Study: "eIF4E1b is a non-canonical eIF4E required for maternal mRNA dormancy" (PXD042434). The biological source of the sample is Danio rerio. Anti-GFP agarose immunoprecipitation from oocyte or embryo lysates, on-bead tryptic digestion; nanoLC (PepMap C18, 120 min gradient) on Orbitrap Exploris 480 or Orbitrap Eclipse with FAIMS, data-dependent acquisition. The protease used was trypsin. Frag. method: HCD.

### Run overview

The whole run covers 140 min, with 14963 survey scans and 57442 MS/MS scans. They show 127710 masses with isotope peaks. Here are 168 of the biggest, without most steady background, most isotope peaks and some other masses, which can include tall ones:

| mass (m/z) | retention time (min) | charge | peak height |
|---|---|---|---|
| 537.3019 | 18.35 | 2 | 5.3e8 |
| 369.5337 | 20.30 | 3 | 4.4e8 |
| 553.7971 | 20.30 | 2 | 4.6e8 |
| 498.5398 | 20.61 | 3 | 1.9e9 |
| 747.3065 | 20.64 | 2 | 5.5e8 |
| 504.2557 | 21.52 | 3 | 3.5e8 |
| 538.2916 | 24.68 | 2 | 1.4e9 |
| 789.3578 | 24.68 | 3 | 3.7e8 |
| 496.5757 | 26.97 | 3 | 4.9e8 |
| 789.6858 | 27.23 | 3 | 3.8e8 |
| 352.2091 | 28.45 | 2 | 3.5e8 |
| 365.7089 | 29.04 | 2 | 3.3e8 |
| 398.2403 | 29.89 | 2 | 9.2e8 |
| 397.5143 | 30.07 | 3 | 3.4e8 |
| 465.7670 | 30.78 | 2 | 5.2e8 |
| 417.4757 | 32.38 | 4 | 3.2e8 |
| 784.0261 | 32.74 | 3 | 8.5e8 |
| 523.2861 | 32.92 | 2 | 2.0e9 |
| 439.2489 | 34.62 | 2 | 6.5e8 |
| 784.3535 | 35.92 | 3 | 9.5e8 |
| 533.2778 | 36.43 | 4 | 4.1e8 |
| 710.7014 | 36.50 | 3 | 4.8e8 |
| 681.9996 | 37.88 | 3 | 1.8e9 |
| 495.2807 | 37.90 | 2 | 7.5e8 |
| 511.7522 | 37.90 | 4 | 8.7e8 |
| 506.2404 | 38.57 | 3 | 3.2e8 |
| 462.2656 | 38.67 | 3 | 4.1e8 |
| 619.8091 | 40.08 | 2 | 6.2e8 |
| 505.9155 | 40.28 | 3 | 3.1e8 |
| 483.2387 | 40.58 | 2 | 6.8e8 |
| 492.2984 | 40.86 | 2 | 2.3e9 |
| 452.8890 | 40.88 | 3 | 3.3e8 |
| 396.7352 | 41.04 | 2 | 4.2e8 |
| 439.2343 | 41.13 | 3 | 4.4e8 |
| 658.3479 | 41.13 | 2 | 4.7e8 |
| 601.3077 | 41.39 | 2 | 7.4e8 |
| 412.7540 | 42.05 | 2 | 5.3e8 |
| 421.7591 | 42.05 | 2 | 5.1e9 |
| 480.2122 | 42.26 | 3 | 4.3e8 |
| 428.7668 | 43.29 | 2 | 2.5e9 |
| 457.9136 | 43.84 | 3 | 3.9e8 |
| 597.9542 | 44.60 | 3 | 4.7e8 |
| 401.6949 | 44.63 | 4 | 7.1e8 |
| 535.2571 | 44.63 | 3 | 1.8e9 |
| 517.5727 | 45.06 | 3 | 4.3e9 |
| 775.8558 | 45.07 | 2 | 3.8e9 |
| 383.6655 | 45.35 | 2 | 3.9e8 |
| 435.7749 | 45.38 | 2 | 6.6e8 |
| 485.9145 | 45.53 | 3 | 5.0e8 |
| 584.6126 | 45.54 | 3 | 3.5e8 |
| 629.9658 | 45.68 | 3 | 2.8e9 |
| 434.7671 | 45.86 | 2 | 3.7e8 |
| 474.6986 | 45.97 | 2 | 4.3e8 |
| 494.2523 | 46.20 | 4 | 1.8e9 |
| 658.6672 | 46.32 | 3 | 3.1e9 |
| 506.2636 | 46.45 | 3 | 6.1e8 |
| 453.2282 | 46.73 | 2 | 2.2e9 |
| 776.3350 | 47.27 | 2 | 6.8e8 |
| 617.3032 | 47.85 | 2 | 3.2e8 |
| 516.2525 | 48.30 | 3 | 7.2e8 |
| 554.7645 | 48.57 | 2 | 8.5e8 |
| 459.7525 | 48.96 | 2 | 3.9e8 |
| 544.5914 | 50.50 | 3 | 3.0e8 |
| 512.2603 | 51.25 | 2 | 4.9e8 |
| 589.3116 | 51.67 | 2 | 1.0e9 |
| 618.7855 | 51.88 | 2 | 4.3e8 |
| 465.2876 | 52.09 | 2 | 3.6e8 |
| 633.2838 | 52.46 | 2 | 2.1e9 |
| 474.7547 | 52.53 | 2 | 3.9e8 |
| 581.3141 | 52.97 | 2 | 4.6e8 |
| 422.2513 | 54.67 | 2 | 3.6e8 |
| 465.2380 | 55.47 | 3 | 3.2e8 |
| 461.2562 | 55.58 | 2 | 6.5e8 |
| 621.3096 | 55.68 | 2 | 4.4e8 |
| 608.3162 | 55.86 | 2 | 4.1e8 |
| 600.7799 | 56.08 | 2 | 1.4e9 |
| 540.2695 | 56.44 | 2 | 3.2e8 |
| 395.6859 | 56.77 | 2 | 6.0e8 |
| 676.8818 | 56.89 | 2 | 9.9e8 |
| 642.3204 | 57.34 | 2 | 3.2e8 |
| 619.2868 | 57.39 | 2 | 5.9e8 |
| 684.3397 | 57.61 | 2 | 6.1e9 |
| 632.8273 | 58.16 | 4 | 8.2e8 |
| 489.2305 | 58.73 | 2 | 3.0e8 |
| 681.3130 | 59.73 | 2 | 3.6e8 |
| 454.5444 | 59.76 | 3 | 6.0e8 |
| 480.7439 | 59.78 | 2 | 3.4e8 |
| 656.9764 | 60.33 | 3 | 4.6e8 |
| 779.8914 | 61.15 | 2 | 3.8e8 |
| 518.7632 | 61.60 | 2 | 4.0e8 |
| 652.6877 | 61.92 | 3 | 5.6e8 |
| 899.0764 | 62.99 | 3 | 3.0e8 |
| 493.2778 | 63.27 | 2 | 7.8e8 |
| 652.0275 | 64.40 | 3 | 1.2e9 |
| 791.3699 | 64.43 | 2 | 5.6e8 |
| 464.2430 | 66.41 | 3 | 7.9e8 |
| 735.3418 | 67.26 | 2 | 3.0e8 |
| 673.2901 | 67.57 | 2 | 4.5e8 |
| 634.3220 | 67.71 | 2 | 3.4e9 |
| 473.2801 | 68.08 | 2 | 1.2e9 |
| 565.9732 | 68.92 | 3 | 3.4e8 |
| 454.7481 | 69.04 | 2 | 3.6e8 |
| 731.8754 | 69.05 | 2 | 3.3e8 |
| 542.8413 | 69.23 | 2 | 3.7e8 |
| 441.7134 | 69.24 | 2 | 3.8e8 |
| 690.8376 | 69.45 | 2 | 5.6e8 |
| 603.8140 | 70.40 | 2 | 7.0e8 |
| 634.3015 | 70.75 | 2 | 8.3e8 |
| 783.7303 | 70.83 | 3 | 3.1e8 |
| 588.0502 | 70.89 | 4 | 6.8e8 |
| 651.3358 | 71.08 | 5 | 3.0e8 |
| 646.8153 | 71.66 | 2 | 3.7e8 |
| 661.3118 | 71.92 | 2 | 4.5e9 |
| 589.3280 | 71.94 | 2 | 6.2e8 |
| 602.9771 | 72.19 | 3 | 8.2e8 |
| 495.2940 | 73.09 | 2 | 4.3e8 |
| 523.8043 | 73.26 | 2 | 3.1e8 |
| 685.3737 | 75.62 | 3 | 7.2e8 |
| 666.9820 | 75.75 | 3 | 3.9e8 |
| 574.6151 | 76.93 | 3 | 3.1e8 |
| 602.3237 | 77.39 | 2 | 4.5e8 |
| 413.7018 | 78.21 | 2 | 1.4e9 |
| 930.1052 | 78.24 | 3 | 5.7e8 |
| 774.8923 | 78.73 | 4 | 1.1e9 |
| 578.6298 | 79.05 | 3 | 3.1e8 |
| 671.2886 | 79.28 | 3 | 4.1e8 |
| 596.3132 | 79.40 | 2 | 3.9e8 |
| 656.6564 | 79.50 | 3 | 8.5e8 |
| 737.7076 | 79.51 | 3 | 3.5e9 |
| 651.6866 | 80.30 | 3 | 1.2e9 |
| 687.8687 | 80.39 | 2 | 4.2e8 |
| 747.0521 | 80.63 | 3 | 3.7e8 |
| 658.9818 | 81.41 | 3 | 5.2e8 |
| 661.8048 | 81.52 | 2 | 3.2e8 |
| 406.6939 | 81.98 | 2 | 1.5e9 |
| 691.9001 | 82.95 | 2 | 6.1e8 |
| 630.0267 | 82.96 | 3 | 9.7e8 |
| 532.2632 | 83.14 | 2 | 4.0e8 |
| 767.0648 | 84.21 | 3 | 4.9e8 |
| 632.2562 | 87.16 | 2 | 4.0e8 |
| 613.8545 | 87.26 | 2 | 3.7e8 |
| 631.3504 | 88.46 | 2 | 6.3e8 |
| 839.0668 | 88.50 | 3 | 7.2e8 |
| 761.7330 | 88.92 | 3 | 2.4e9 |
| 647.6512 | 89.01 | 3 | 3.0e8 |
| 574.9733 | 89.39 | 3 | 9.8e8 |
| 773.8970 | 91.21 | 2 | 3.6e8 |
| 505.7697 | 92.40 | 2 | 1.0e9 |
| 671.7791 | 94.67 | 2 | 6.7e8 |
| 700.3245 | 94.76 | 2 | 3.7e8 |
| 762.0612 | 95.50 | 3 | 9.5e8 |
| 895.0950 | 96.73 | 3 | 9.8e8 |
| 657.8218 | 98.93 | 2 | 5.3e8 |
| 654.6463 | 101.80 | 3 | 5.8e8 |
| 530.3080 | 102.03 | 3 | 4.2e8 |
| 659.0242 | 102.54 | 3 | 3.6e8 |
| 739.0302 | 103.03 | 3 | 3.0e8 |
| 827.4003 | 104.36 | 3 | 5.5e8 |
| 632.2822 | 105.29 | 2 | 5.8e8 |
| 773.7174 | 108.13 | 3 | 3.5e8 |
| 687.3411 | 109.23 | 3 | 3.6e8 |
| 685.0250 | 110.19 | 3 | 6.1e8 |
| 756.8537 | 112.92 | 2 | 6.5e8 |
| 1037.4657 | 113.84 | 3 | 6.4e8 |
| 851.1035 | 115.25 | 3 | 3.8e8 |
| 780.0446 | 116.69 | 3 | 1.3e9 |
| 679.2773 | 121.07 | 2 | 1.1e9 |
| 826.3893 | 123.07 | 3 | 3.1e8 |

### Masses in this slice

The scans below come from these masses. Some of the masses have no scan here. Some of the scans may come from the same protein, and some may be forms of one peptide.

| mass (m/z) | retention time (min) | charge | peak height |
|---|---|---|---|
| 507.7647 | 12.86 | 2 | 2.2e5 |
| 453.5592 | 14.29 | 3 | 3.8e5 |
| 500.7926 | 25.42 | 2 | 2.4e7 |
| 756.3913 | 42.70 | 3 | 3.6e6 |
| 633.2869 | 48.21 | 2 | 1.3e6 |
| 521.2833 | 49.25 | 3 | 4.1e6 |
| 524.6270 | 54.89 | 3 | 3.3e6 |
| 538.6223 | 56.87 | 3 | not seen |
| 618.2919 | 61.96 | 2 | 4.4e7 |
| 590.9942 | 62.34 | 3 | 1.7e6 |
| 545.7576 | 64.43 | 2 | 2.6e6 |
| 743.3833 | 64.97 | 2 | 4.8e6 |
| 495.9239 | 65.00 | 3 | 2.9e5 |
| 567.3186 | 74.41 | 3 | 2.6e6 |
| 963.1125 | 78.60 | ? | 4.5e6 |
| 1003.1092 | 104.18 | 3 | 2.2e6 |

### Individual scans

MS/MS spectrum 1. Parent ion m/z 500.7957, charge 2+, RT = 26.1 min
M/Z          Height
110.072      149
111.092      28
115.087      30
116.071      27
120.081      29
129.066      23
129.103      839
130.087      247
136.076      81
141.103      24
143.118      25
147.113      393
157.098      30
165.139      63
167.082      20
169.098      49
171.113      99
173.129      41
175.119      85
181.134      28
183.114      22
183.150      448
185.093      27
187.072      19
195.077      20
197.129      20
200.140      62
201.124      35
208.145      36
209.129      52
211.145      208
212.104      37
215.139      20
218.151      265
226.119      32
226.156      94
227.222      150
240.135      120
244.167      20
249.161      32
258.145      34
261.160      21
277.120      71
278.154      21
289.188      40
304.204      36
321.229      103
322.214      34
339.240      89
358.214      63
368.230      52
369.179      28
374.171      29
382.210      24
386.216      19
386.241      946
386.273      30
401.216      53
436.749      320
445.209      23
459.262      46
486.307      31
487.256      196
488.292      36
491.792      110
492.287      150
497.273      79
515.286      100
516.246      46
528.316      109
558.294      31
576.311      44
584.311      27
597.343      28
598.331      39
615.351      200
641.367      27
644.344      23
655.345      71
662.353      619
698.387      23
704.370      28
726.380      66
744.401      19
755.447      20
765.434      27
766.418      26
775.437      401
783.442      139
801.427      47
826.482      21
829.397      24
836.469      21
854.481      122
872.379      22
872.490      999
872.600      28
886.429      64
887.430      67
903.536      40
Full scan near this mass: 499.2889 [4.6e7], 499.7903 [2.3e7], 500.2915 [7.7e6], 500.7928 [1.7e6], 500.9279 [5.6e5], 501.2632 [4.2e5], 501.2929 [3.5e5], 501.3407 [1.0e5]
Peak assignments:
147.113	y1
218.151	y2
289.188	y3
386.241	y4
515.286	y5
258.145	y5^2
662.353	y6
775.437	y7
872.490	y8
436.749	y8^2
226.156	b2
339.240	b3
486.307	b4
615.351	b5
783.442	b7
854.481	b8
129.103	y1-18
130.087	y1-17
200.140	y2-18
201.124	y2-17
368.230	y4-18
497.273	y5-18
644.344	y6-18
208.145	b2-18
209.129	b2-17
321.229	b3-18
322.214	b3-17
597.343	b5-18
598.331	b5-17
765.434	b7-18
766.418	b7-17
836.469	b8-18
755.447	a7
826.482	a8
491.792	precursor-18^2
492.287	precursor-17^2
141.103	internal PA-28
169.098	internal PA
183.150	internal PI-28
211.145	internal PI
240.135	internal PAA
261.160	internal IF
277.120	internal FE
358.214	internal PIF
369.179	internal EPAA
374.171	internal FEP
445.209	internal FEPA
487.256	internal PIFE
584.311	internal PIFEP
655.345	internal PIFEPA
120.081	imm(F)
Candidate: KPIFEPAAK
Chance of being right: 0.99
From: Sorting nexin-1 (snx1a, B3DKJ3)

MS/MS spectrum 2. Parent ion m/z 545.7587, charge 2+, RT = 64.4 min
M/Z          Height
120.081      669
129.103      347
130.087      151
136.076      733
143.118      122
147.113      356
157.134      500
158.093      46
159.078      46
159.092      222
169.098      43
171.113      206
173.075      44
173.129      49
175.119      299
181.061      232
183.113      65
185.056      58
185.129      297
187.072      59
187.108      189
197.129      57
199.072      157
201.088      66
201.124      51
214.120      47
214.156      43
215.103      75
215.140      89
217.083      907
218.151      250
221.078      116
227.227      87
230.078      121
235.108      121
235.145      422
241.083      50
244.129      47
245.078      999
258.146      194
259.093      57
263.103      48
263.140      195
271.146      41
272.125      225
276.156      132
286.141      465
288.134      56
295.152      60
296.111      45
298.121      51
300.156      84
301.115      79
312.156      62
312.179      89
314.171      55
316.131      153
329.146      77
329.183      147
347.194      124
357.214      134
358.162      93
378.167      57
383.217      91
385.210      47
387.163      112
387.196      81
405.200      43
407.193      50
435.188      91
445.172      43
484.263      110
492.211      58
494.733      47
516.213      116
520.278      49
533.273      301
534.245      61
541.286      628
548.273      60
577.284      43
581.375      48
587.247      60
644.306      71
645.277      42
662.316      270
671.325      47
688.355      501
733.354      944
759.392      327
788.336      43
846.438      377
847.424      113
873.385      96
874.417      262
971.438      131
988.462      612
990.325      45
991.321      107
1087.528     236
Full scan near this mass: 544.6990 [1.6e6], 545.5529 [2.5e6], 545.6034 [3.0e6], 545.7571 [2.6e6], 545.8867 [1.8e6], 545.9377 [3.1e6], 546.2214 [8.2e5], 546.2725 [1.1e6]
Peak assignments:
147.113	y1
218.151	y2
347.194	y3
533.273	y4
662.316	y5
733.354	y6
846.438	y7
245.078	b2
358.162	b3
129.103	y1-18
130.087	y1-17
201.124	y2-17
329.183	y3-18
644.306	y5-18
217.083	a2
314.171	internal EIA
445.172	internal EWE
516.213	internal AEWE
159.092	imm(W)
Candidate: DEIAEWEAK
Chance of being right: 0.99
From: Sorting nexin-1 (snx1a, B3DKJ3)
Likely co-fragmented peptide: LGDVYVNDAFGTAHR, charge 3, m/z 545.60; its peaks: b2 171.113, y1 175.119, b3 286.141, y2 312.179, y3 383.217, b4 385.210, y4 484.263, y5 541.286, b5 548.273, y6 688.355, y7 759.392, y8 874.417, y9 988.462, y10 1087.528

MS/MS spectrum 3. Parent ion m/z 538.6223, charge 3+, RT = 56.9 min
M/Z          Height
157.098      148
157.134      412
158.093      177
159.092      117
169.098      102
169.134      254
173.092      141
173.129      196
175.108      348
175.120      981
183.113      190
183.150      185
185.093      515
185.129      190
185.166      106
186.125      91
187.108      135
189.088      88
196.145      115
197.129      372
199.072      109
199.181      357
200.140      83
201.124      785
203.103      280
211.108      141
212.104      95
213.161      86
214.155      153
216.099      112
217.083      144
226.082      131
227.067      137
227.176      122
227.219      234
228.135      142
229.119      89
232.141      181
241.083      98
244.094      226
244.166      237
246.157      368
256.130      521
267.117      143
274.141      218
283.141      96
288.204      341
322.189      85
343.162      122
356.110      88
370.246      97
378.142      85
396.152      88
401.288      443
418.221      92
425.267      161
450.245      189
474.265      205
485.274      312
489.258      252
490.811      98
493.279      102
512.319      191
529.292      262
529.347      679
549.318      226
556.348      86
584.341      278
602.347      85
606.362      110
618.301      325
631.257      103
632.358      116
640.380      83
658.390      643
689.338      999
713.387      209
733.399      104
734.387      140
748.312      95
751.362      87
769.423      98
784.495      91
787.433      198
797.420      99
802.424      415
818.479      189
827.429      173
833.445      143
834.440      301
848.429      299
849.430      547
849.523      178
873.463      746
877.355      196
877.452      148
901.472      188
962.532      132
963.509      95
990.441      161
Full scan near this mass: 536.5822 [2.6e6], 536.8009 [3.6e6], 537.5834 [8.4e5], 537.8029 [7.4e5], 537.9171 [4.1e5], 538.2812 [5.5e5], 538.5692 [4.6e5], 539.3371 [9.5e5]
Peak assignments:
175.120	y1
288.204	y2
401.288	y3
529.347	y4
658.390	y5
787.433	y6
901.472	y7
370.246	b3
485.274	b4
584.341	b5
713.387	b6
827.429	b7
158.093	y1-17
512.319	y4-17
640.380	y5-18
769.423	y6-18
556.348	a5
343.162	internal QDV
Candidate: KIQDVENEEQLLR
Chance of being right: 0.99
From: Sorting nexin-1 (snx1a, B3DKJ3)

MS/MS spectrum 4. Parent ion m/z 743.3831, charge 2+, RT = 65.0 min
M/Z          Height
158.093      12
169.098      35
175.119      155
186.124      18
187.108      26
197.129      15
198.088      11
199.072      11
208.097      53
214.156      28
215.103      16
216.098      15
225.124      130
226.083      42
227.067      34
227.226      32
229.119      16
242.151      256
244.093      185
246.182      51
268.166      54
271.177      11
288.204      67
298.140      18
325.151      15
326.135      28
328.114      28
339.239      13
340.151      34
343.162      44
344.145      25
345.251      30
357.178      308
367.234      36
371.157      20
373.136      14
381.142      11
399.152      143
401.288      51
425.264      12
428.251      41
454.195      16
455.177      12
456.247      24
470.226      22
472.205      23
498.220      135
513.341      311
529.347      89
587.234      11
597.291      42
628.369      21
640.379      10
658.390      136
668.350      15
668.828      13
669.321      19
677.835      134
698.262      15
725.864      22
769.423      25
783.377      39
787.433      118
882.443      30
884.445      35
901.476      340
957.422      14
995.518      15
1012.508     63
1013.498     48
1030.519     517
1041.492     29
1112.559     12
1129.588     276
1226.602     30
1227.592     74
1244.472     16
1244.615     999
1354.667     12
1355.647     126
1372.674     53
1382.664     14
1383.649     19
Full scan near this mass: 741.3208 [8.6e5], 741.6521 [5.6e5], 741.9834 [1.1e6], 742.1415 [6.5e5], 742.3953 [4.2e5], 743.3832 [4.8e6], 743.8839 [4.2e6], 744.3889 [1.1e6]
Compared with scan 3, this peptide measures about 128.09 Da lighter. Recurring here: that scan's y1, y2, y3, y4, y5, y6 and y7. Shifted by that mass: that scan's b3 to 242.151 (b2 here), b4 to 357.178 (b3 here), b5 to 456.247 (b4 here).
Peak assignments:
175.119	y1
288.204	y2
401.288	y3
529.347	y4
658.390	y5
787.433	y6
901.476	y7
1030.519	y8
1129.588	y9
1244.615	y10
1372.674	y11
242.151	b2
357.178	b3
456.247	b4
957.422	b8
158.093	y1-17
271.177	y2-17
640.379	y5-18
769.423	y6-18
884.445	y7-17
1012.508	y8-18
1013.498	y8-17
1112.559	y9-17
1226.602	y10-18
1227.592	y10-17
1354.667	y11-18
1355.647	y11-17
677.835	y11-18^2
225.124	b2-17
340.151	b3-17
214.156	a2
428.251	a4
187.108	internal DV-28
215.103	internal DV
216.098	internal QD-28
229.119	internal VE
244.093	internal QD
326.135	internal DVE-18
343.162	internal QDV
344.145	internal DVE
373.136	internal ENE
472.205	internal QDVE
Candidate: IQDVENEEQLLR
Chance of being right: 0.99
From: Sorting nexin-1 (snx1a, B3DKJ3)

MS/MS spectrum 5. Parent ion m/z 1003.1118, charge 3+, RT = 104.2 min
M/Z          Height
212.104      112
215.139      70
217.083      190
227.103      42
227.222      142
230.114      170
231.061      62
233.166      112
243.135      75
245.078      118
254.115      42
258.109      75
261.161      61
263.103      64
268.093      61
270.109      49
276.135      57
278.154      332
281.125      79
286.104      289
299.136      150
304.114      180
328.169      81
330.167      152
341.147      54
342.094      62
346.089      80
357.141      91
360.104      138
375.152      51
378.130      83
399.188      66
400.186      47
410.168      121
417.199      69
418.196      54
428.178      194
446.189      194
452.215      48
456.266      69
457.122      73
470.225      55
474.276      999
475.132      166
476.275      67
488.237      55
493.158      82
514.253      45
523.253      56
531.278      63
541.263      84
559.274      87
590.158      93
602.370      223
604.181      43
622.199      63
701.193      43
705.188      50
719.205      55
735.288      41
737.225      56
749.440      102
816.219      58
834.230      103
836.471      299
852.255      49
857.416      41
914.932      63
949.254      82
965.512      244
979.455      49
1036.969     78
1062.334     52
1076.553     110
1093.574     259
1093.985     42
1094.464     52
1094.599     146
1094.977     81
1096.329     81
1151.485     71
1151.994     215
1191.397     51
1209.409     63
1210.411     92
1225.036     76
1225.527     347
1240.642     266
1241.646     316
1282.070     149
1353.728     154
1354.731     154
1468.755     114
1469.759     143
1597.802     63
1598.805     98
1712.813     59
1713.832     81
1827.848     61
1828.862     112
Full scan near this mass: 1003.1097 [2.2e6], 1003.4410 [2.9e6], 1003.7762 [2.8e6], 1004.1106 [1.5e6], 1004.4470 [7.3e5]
Peak assignments:
278.154	y2
474.276	y4
602.370	y5
749.440	y6
836.471	y7
965.512	y8
1093.574	y9
1240.642	y10
1353.728	y11
1468.755	y12
1597.802	y13
1712.813	y14
1827.848	y15
1093.985	y18^2
1151.485	y19^2
1225.036	y20^2
230.114	b3
446.189	b5
559.274	b6
456.266	y4-18
1076.553	y9-17
212.104	b3-18
299.136	b4-18
428.178	b5-18
541.263	b6-18
418.196	a5
531.278	a6
286.104	internal SSE-18
304.114	internal SSE
328.169	internal PVM
330.167	internal SEL
342.094	internal DDE-18
346.089	internal DDD
360.104	internal DDE
375.152	internal ASSE
378.130	internal FDD
417.199	internal SSEL
475.132	internal DDDE
493.158	internal FDDD
1241.646	y10 13C
1354.731	y11 13C
1469.759	y12 13C
1598.805	y13 13C
1828.862	y15 13C
Candidate: AASSELFDDDEDDEDLFQESFKPVMK
Chance of being right: 0.99
From: Sorting nexin-1 (snx1a, B3DKJ3)

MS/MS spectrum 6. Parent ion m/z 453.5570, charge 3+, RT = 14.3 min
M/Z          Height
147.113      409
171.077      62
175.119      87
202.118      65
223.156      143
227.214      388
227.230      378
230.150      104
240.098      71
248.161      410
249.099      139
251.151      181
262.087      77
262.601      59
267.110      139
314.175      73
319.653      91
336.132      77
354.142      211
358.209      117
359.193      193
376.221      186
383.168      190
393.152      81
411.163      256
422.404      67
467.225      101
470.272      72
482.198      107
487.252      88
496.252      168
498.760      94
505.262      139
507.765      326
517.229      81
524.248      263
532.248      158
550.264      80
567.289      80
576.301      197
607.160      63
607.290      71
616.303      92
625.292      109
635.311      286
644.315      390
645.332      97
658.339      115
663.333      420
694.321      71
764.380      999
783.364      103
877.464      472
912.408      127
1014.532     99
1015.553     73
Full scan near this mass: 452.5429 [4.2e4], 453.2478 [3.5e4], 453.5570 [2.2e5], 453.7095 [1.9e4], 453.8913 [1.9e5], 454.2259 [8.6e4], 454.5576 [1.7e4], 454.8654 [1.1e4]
Peak assignments:
147.113	y1
248.161	y2
376.221	y3
505.262	y4
576.301	y5
663.333	y6
764.380	y7
877.464	y8
1014.532	y9
507.765	y9^2
644.315	y12^2
482.198	b5
783.364	b8
230.150	y2-18
358.209	y3-18
359.193	y3-17
487.252	y4-18
498.760	y9-18^2
607.290	y11-17^2
635.311	y12-18^2
223.156	internal HL-28
249.099	internal EH-18
251.151	internal HL
267.110	internal EH
336.132	internal SEH-18
354.142	internal SEH
411.163	internal GSEH
467.225	internal SEHL
Candidate: AGSEHLTSAEQTK
Chance of being right: 0.99
From: Zgc:85700 (rsrc1, Q6NWH9)

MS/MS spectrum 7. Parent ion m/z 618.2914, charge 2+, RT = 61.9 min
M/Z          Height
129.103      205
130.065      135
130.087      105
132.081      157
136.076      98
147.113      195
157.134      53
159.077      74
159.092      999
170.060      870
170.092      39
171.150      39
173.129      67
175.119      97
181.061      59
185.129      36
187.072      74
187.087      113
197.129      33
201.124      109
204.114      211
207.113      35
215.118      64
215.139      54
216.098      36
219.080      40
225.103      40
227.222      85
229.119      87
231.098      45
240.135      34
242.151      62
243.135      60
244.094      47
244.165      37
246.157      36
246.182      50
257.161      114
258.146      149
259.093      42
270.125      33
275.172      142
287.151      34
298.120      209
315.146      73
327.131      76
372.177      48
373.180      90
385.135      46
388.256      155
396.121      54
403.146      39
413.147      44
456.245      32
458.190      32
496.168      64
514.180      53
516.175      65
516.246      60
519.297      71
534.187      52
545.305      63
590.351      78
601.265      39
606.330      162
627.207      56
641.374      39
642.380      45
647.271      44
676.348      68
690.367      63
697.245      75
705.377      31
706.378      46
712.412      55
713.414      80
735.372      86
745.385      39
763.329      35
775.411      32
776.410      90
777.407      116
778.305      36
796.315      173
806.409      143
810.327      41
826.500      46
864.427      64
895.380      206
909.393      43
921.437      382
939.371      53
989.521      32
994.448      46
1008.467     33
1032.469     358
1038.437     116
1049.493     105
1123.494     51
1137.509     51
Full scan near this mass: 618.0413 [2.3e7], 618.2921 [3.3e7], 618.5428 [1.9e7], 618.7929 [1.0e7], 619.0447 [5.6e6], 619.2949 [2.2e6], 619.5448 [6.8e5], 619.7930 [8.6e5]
Peak assignments:
147.113	y1
275.172	y2
388.256	y3
519.297	y4
606.330	y5
735.372	y6
806.409	y7
921.437	y8
1049.493	y9
315.146	b2
129.103	y1-18
130.087	y1-17
257.161	y2-18
258.146	y2-17
1032.469	y9-17
516.246	y9-18^2
298.120	b2-17
413.147	b3-17
287.151	a2
403.146	internal DAES
159.092	imm(W)
Candidate: WQDAESMLQK
Chance of being right: 0.99
From: Sorting nexin-1 (snx1a, B3DKJ3)

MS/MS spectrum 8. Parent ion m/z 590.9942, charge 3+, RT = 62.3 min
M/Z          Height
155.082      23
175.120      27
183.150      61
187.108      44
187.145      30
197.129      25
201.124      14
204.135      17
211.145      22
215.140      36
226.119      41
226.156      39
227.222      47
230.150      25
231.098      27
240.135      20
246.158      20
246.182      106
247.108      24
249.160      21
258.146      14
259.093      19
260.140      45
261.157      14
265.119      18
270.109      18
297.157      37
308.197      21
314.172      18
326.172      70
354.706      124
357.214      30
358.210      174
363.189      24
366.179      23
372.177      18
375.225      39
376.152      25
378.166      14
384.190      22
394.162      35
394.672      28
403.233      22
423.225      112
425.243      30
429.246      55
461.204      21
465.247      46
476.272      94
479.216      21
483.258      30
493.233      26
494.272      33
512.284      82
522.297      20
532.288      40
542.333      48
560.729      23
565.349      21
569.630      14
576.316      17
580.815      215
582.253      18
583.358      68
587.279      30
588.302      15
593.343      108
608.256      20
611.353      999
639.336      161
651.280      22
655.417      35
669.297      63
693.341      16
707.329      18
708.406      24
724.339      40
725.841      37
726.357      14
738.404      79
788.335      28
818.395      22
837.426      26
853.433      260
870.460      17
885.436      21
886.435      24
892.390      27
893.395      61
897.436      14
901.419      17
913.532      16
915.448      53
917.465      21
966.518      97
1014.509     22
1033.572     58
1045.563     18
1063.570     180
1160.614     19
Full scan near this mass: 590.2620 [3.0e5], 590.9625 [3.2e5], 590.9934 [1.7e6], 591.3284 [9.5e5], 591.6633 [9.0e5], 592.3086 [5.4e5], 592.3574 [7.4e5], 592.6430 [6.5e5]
Peak assignments:
246.182	y2
375.225	y3
476.272	y4
639.336	y5
738.404	y6
853.433	y7
966.518	y8
1063.570	y9
532.288	y9^2
1160.614	y10
580.815	y10^2
226.156	b2
512.284	b5
611.353	b6
708.406	b7
354.706	b7^2
403.233	b8^2
1033.572	b10
357.214	y3-18
1045.563	y9-18
494.272	b5-18
593.343	b6-18
583.358	a6
183.150	internal PL-28
187.108	internal SV
197.129	internal VP
211.145	internal PL
226.119	internal PQ
231.098	internal TE
240.135	internal ASV-18
247.108	internal YT-18
258.146	internal ASV
265.119	internal YT
297.157	internal PQA
308.197	internal PPL
326.172	internal PLD
376.152	internal YTE-18
378.166	internal DVY
384.190	internal PQAS
394.162	internal YTE
423.225	internal PPLD
425.243	internal PLDV
479.216	internal DVYT
483.258	internal PQASV
493.233	internal VYTE
522.297	internal PPLDV
588.302	internal PLDVY
Candidate: KPQASVPPLDVYTEVK
Chance of being right: 0.99
From: Sorting nexin-1 (snx1a, B3DKJ3)

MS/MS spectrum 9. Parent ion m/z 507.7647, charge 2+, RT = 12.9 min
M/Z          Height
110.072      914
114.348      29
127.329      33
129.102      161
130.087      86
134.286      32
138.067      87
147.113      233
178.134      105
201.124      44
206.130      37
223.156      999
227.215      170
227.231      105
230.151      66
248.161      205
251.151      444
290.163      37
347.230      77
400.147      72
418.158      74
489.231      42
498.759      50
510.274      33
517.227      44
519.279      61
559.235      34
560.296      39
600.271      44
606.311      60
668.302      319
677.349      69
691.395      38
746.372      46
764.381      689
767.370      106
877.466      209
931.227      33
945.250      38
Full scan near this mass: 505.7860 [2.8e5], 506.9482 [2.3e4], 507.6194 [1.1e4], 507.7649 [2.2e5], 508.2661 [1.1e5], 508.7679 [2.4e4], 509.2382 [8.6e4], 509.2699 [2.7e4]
Relative to scan 6, the neutral mass is about 344.13 Da lighter. The peaks in common include scan 6's y1, y2, y7 and y8.
Peak assignments:
147.113	y1
248.161	y2
764.381	y7
877.466	y8
251.151	b2
767.370	b7
129.102	y1-18
130.087	y1-17
230.151	y2-18
746.372	y7-18
223.156	a2
498.759	precursor-18^2
110.072	imm(H)
Candidate: HLTSAEQTK
Chance of being right: 0.98
From: Zgc:85700 (rsrc1, Q6NWH9)

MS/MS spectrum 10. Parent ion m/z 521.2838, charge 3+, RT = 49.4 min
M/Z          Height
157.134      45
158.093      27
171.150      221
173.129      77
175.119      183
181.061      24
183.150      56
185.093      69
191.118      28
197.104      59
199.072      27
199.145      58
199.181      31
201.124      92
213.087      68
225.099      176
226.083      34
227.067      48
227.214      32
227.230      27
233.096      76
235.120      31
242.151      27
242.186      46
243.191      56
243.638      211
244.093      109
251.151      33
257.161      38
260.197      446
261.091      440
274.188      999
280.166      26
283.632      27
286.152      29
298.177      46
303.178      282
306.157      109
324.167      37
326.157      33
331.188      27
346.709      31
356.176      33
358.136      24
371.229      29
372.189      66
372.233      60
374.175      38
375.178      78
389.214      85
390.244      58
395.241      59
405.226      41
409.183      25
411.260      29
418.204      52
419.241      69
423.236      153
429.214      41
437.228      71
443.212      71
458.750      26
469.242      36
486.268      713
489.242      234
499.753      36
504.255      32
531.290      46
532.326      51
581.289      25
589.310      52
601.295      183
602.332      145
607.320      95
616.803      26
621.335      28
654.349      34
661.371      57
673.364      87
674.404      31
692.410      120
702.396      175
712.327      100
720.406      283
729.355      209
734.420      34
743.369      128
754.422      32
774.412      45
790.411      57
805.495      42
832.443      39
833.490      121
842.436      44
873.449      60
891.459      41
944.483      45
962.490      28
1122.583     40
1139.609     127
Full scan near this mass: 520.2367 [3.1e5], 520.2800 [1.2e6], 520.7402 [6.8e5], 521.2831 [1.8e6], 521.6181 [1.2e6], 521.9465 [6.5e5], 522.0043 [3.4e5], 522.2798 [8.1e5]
Peak assignments:
175.119	y1
274.188	y2
389.214	y3
486.268	y4
243.638	y4^2
601.295	y5
729.355	y6
842.436	y7
1139.609	y10
199.145	b2
423.236	b4
607.320	b6
720.406	b7
833.490	b8
158.093	y1-17
257.161	y2-17
372.189	y3-17
469.242	y4-17
712.327	y6-17
356.176	y6-18^2
1122.583	y10-17
405.226	b4-18
589.310	b6-18
702.396	b7-18
171.150	a2
395.241	a4
692.410	a7
805.495	a8
173.129	internal SL-28
185.093	internal PS
197.104	internal SH-28
201.124	internal SL
213.087	internal DP
225.099	internal SH
235.120	internal HP
242.151	internal LQ
244.093	internal QD
280.166	internal PSL-18
298.177	internal PSL
306.157	internal VSH-18
324.167	internal VSH
409.183	internal SHPS
411.260	internal PSLL
654.349	internal PSLLQD
Candidate: VVSHPSLLQDPDVR
Chance of being right: 0.99
From: Sorting nexin-1 (snx1a, B3DKJ3)

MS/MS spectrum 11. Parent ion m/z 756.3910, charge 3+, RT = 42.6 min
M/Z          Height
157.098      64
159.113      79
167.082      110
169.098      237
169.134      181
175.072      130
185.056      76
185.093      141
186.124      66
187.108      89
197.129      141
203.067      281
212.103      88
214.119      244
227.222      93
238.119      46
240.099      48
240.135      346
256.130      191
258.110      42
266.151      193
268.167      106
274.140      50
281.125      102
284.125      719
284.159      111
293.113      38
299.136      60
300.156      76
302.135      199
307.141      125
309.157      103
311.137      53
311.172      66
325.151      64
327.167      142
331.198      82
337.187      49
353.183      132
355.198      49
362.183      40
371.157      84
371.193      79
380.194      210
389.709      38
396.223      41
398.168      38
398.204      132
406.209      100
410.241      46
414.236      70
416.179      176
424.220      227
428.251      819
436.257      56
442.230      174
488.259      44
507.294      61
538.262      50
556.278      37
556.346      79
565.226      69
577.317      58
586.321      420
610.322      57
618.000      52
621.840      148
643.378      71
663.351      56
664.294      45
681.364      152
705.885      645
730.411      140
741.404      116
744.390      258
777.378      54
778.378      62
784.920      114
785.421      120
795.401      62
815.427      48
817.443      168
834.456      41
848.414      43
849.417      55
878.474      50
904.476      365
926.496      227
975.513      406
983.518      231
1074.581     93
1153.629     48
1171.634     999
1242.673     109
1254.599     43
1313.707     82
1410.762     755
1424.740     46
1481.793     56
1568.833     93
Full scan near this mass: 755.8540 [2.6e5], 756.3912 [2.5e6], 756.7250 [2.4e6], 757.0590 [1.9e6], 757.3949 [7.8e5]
Peak assignments:
331.198	y3
428.251	y4
556.346	y5
643.378	y6
730.411	y7
817.443	y8
904.476	y9
975.513	y10
488.259	y10^2
1074.581	y11
1171.634	y12
586.321	y12^2
1242.673	y13
621.840	y13^2
1313.707	y14
1410.762	y15
705.885	y15^2
1481.793	y16
741.404	y16^2
1568.833	y17
784.920	y17^2
834.456	y18^2
926.496	y20^2
983.518	y21^2
203.067	b2
302.135	b3
416.179	b4
157.098	y3-18^2
410.241	y4-18
1153.629	y12-18
577.317	y12-18^2
185.056	b2-18
284.125	b3-18
398.168	b4-18
175.072	a2
274.140	a3
159.113	internal SV-28
167.082	internal PS-18
169.098	internal AP
169.134	internal PV-28
185.093	internal PS
186.124	internal VN-28
187.108	internal SV
197.129	internal PV
212.103	internal NP
214.119	internal VN
238.119	internal SAP-18
240.135	internal APA
256.130	internal SAP
266.151	internal PSV-18
268.167	internal APV
281.125	internal NPS-18
284.159	internal PSV
299.136	internal NPS
311.172	internal VNP
327.167	internal SAPA
337.187	internal PAAP
355.198	internal VSAP
371.193	internal PSVS
398.204	internal SVNP
436.257	internal PAAPV
442.230	internal PSVSA
507.294	internal PAAPVA
785.421	y17^2 13C
Candidate: DSVNPSVSAPAAPVASSSSKPPSK
Chance of being right: 0.99
From: Sorting nexin-1 (snx1a, B3DKJ3)

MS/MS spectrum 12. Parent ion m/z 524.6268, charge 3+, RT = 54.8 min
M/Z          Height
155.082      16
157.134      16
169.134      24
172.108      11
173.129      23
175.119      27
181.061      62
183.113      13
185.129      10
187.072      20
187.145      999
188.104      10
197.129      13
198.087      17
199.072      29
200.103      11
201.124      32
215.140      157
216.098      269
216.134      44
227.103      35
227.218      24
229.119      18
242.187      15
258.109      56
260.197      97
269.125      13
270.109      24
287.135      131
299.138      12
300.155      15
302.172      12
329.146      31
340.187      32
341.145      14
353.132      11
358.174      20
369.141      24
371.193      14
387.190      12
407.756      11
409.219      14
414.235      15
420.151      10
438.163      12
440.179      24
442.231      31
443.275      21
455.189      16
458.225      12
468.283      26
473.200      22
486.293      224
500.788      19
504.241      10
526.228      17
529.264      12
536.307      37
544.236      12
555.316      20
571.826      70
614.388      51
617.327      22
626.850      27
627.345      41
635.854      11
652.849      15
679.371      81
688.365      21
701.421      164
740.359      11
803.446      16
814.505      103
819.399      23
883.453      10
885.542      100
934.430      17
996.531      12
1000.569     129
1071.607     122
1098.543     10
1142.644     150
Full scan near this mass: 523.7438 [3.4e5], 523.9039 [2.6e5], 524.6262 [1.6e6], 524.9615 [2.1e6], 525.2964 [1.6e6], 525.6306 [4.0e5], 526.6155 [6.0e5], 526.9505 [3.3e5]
Peak assignments:
260.197	y2
486.293	y4
614.388	y5
701.421	y6
814.505	y7
407.756	y7^2
885.542	y8
443.275	y8^2
1000.569	y9
500.788	y9^2
1071.607	y10
536.307	y10^2
1142.644	y11
571.826	y11^2
635.854	y12^2
679.371	y13^2
215.140	b2
302.172	b3
242.187	y2-18
468.283	y4-18
626.850	y12-18^2
627.345	y12-17^2
197.129	b2-18
740.359	b8-18
187.145	a2
157.134	internal AL-28
172.108	internal QA-28
173.129	internal LS-28
183.113	internal LS-18
185.129	internal AL
187.072	internal AD
188.104	internal SQ-28
198.087	internal SQ-18
200.103	internal QA
201.124	internal LS
216.098	internal SQ
216.134	internal SK
227.103	internal PE
258.109	internal AAD
269.125	internal SQA-18
287.135	internal SQA
300.155	internal DAL
329.146	internal AADA
340.187	internal PEL
358.174	internal SQAA
371.193	internal ADAL
387.190	internal DALS
442.231	internal SKPE
Candidate: TLSQAADALSKPELK
Chance of being right: 0.99
From: Saccharopine dehydrogenase-like oxidoreductase (sccpdhb, Q5XJV1)

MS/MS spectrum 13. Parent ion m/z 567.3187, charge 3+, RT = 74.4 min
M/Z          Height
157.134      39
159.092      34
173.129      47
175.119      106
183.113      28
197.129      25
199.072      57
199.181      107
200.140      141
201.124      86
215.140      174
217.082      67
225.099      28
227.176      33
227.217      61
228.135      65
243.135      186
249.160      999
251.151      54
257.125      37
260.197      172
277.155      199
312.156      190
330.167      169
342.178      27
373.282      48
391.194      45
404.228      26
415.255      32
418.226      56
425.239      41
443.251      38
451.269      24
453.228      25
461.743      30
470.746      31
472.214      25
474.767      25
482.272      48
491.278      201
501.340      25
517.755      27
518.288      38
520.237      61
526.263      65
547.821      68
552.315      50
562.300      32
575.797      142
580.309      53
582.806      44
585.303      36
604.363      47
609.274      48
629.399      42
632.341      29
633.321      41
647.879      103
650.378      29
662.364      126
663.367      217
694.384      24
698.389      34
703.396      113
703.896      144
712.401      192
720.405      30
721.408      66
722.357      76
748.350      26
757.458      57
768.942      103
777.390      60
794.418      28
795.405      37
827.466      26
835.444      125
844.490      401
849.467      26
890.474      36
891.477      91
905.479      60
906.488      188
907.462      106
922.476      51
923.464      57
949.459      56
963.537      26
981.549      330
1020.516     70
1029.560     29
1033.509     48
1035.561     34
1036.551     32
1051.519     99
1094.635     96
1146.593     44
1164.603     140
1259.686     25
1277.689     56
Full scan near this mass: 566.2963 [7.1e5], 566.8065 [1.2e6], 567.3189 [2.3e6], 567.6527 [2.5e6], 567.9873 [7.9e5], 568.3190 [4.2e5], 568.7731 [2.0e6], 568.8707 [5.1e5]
Peak assignments:
260.197	y2
373.282	y3
501.340	y4
629.399	y5
757.458	y6
844.490	y7
981.549	y8
491.278	y8^2
1094.635	y9
547.821	y9^2
604.363	y10^2
647.879	y11^2
712.401	y12^2
768.942	y13^2
277.155	b2
827.466	y7-17
963.537	y8-18
482.272	y8-18^2
703.396	y12-18^2
249.160	a2
173.129	internal SL-28
183.113	internal SL-18
199.072	internal ES-18
199.181	internal LL-28
201.124	internal SL
215.140	internal LE-28
217.082	internal ES
225.099	internal HS
227.176	internal LL
243.135	internal LE
251.151	internal LH
257.125	internal QQ
312.156	internal LES-18
330.167	internal LES
443.251	internal LESL
451.269	internal SLLH
472.214	internal SQQQ
703.896	y12-18^2 13C
Candidate: YLESLLHSQQQLIK
Chance of being right: 0.99
From: Sorting nexin-1 (snx1a, B3DKJ3)

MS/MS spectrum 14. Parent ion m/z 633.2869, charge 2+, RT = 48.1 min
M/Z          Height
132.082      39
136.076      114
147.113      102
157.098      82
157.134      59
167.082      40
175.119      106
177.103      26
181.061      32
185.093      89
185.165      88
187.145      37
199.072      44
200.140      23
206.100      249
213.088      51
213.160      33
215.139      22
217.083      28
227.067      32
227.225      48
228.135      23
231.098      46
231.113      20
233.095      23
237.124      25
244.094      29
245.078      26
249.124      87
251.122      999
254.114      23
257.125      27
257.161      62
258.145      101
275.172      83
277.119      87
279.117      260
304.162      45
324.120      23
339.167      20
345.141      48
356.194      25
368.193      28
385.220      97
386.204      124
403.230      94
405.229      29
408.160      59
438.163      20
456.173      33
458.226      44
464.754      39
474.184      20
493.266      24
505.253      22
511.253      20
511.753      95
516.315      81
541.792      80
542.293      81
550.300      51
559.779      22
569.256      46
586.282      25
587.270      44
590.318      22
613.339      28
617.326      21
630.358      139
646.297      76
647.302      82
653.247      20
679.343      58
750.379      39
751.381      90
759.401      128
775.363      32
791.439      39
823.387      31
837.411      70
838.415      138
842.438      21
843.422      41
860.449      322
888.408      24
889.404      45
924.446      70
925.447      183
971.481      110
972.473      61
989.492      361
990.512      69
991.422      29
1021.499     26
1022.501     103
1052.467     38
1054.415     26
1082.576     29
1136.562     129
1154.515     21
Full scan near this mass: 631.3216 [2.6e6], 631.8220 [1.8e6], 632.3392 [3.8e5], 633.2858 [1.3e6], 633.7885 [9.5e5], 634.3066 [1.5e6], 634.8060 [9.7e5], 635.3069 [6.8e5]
Peak assignments:
175.119	y1
304.162	y2
403.230	y3
550.300	y4
679.343	y5
750.379	y6
837.411	y7
924.446	y8
1021.499	y9
511.253	y9^2
245.078	b2
385.220	y3-18
386.204	y3-17
227.067	b2-18
324.120	b3-18
217.083	a2
Candidate: EDPSSAEFVER
Chance of being right: 0.90
From: Sorting nexin-1 (snx1a, B3DKJ3)

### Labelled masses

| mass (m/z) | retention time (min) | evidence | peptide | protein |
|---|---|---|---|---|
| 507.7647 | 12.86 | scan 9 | HLTSAEQTK | rsrc1 |
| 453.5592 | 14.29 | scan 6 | AGSEHLTSAEQTK | rsrc1 |
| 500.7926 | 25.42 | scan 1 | KPIFEPAAK | snx1a |
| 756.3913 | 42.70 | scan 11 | DSVNPSVSAPAAPVASSSSKPPSK | snx1a |
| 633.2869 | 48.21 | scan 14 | EDPSSAEFVER | snx1a |
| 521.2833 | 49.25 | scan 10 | VVSHPSLLQDPDVR | snx1a |
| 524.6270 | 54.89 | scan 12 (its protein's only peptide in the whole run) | TLSQAADALSKPELK | sccpdhb (rests on one peptide) |
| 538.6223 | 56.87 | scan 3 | KIQDVENEEQLLR | snx1a |
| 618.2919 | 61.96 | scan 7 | WQDAESMLQK | snx1a |
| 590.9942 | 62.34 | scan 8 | KPQASVPPLDVYTEVK | snx1a |
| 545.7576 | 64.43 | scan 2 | DEIAEWEAK | snx1a |
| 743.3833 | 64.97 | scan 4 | IQDVENEEQLLR | snx1a |
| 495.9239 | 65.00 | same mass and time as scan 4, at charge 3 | IQDVENEEQLLR | snx1a |
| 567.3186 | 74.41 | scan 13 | YLESLLHSQQQLIK | snx1a |
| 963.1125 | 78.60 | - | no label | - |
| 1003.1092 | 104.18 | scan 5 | AASSELFDDDEDDEDLFQESFKPVMK | snx1a |

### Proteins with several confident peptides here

- Scans 1, 2, 3, 4, 5, 7, 8, 10, 11, 13 and 14: 11 peptides of Sorting nexin-1 (snx1a, B3DKJ3). These scans cover residues 131-139, 143-184, 246-269, 367-377, 389-402, 452-464, 560-569, 591-599 and 636-649 of its 662 residues.
- Scans 6 and 9: 2 peptides of Zgc:85700 (rsrc1, Q6NWH9). These scans cover residues 162-174 of its 308 residues.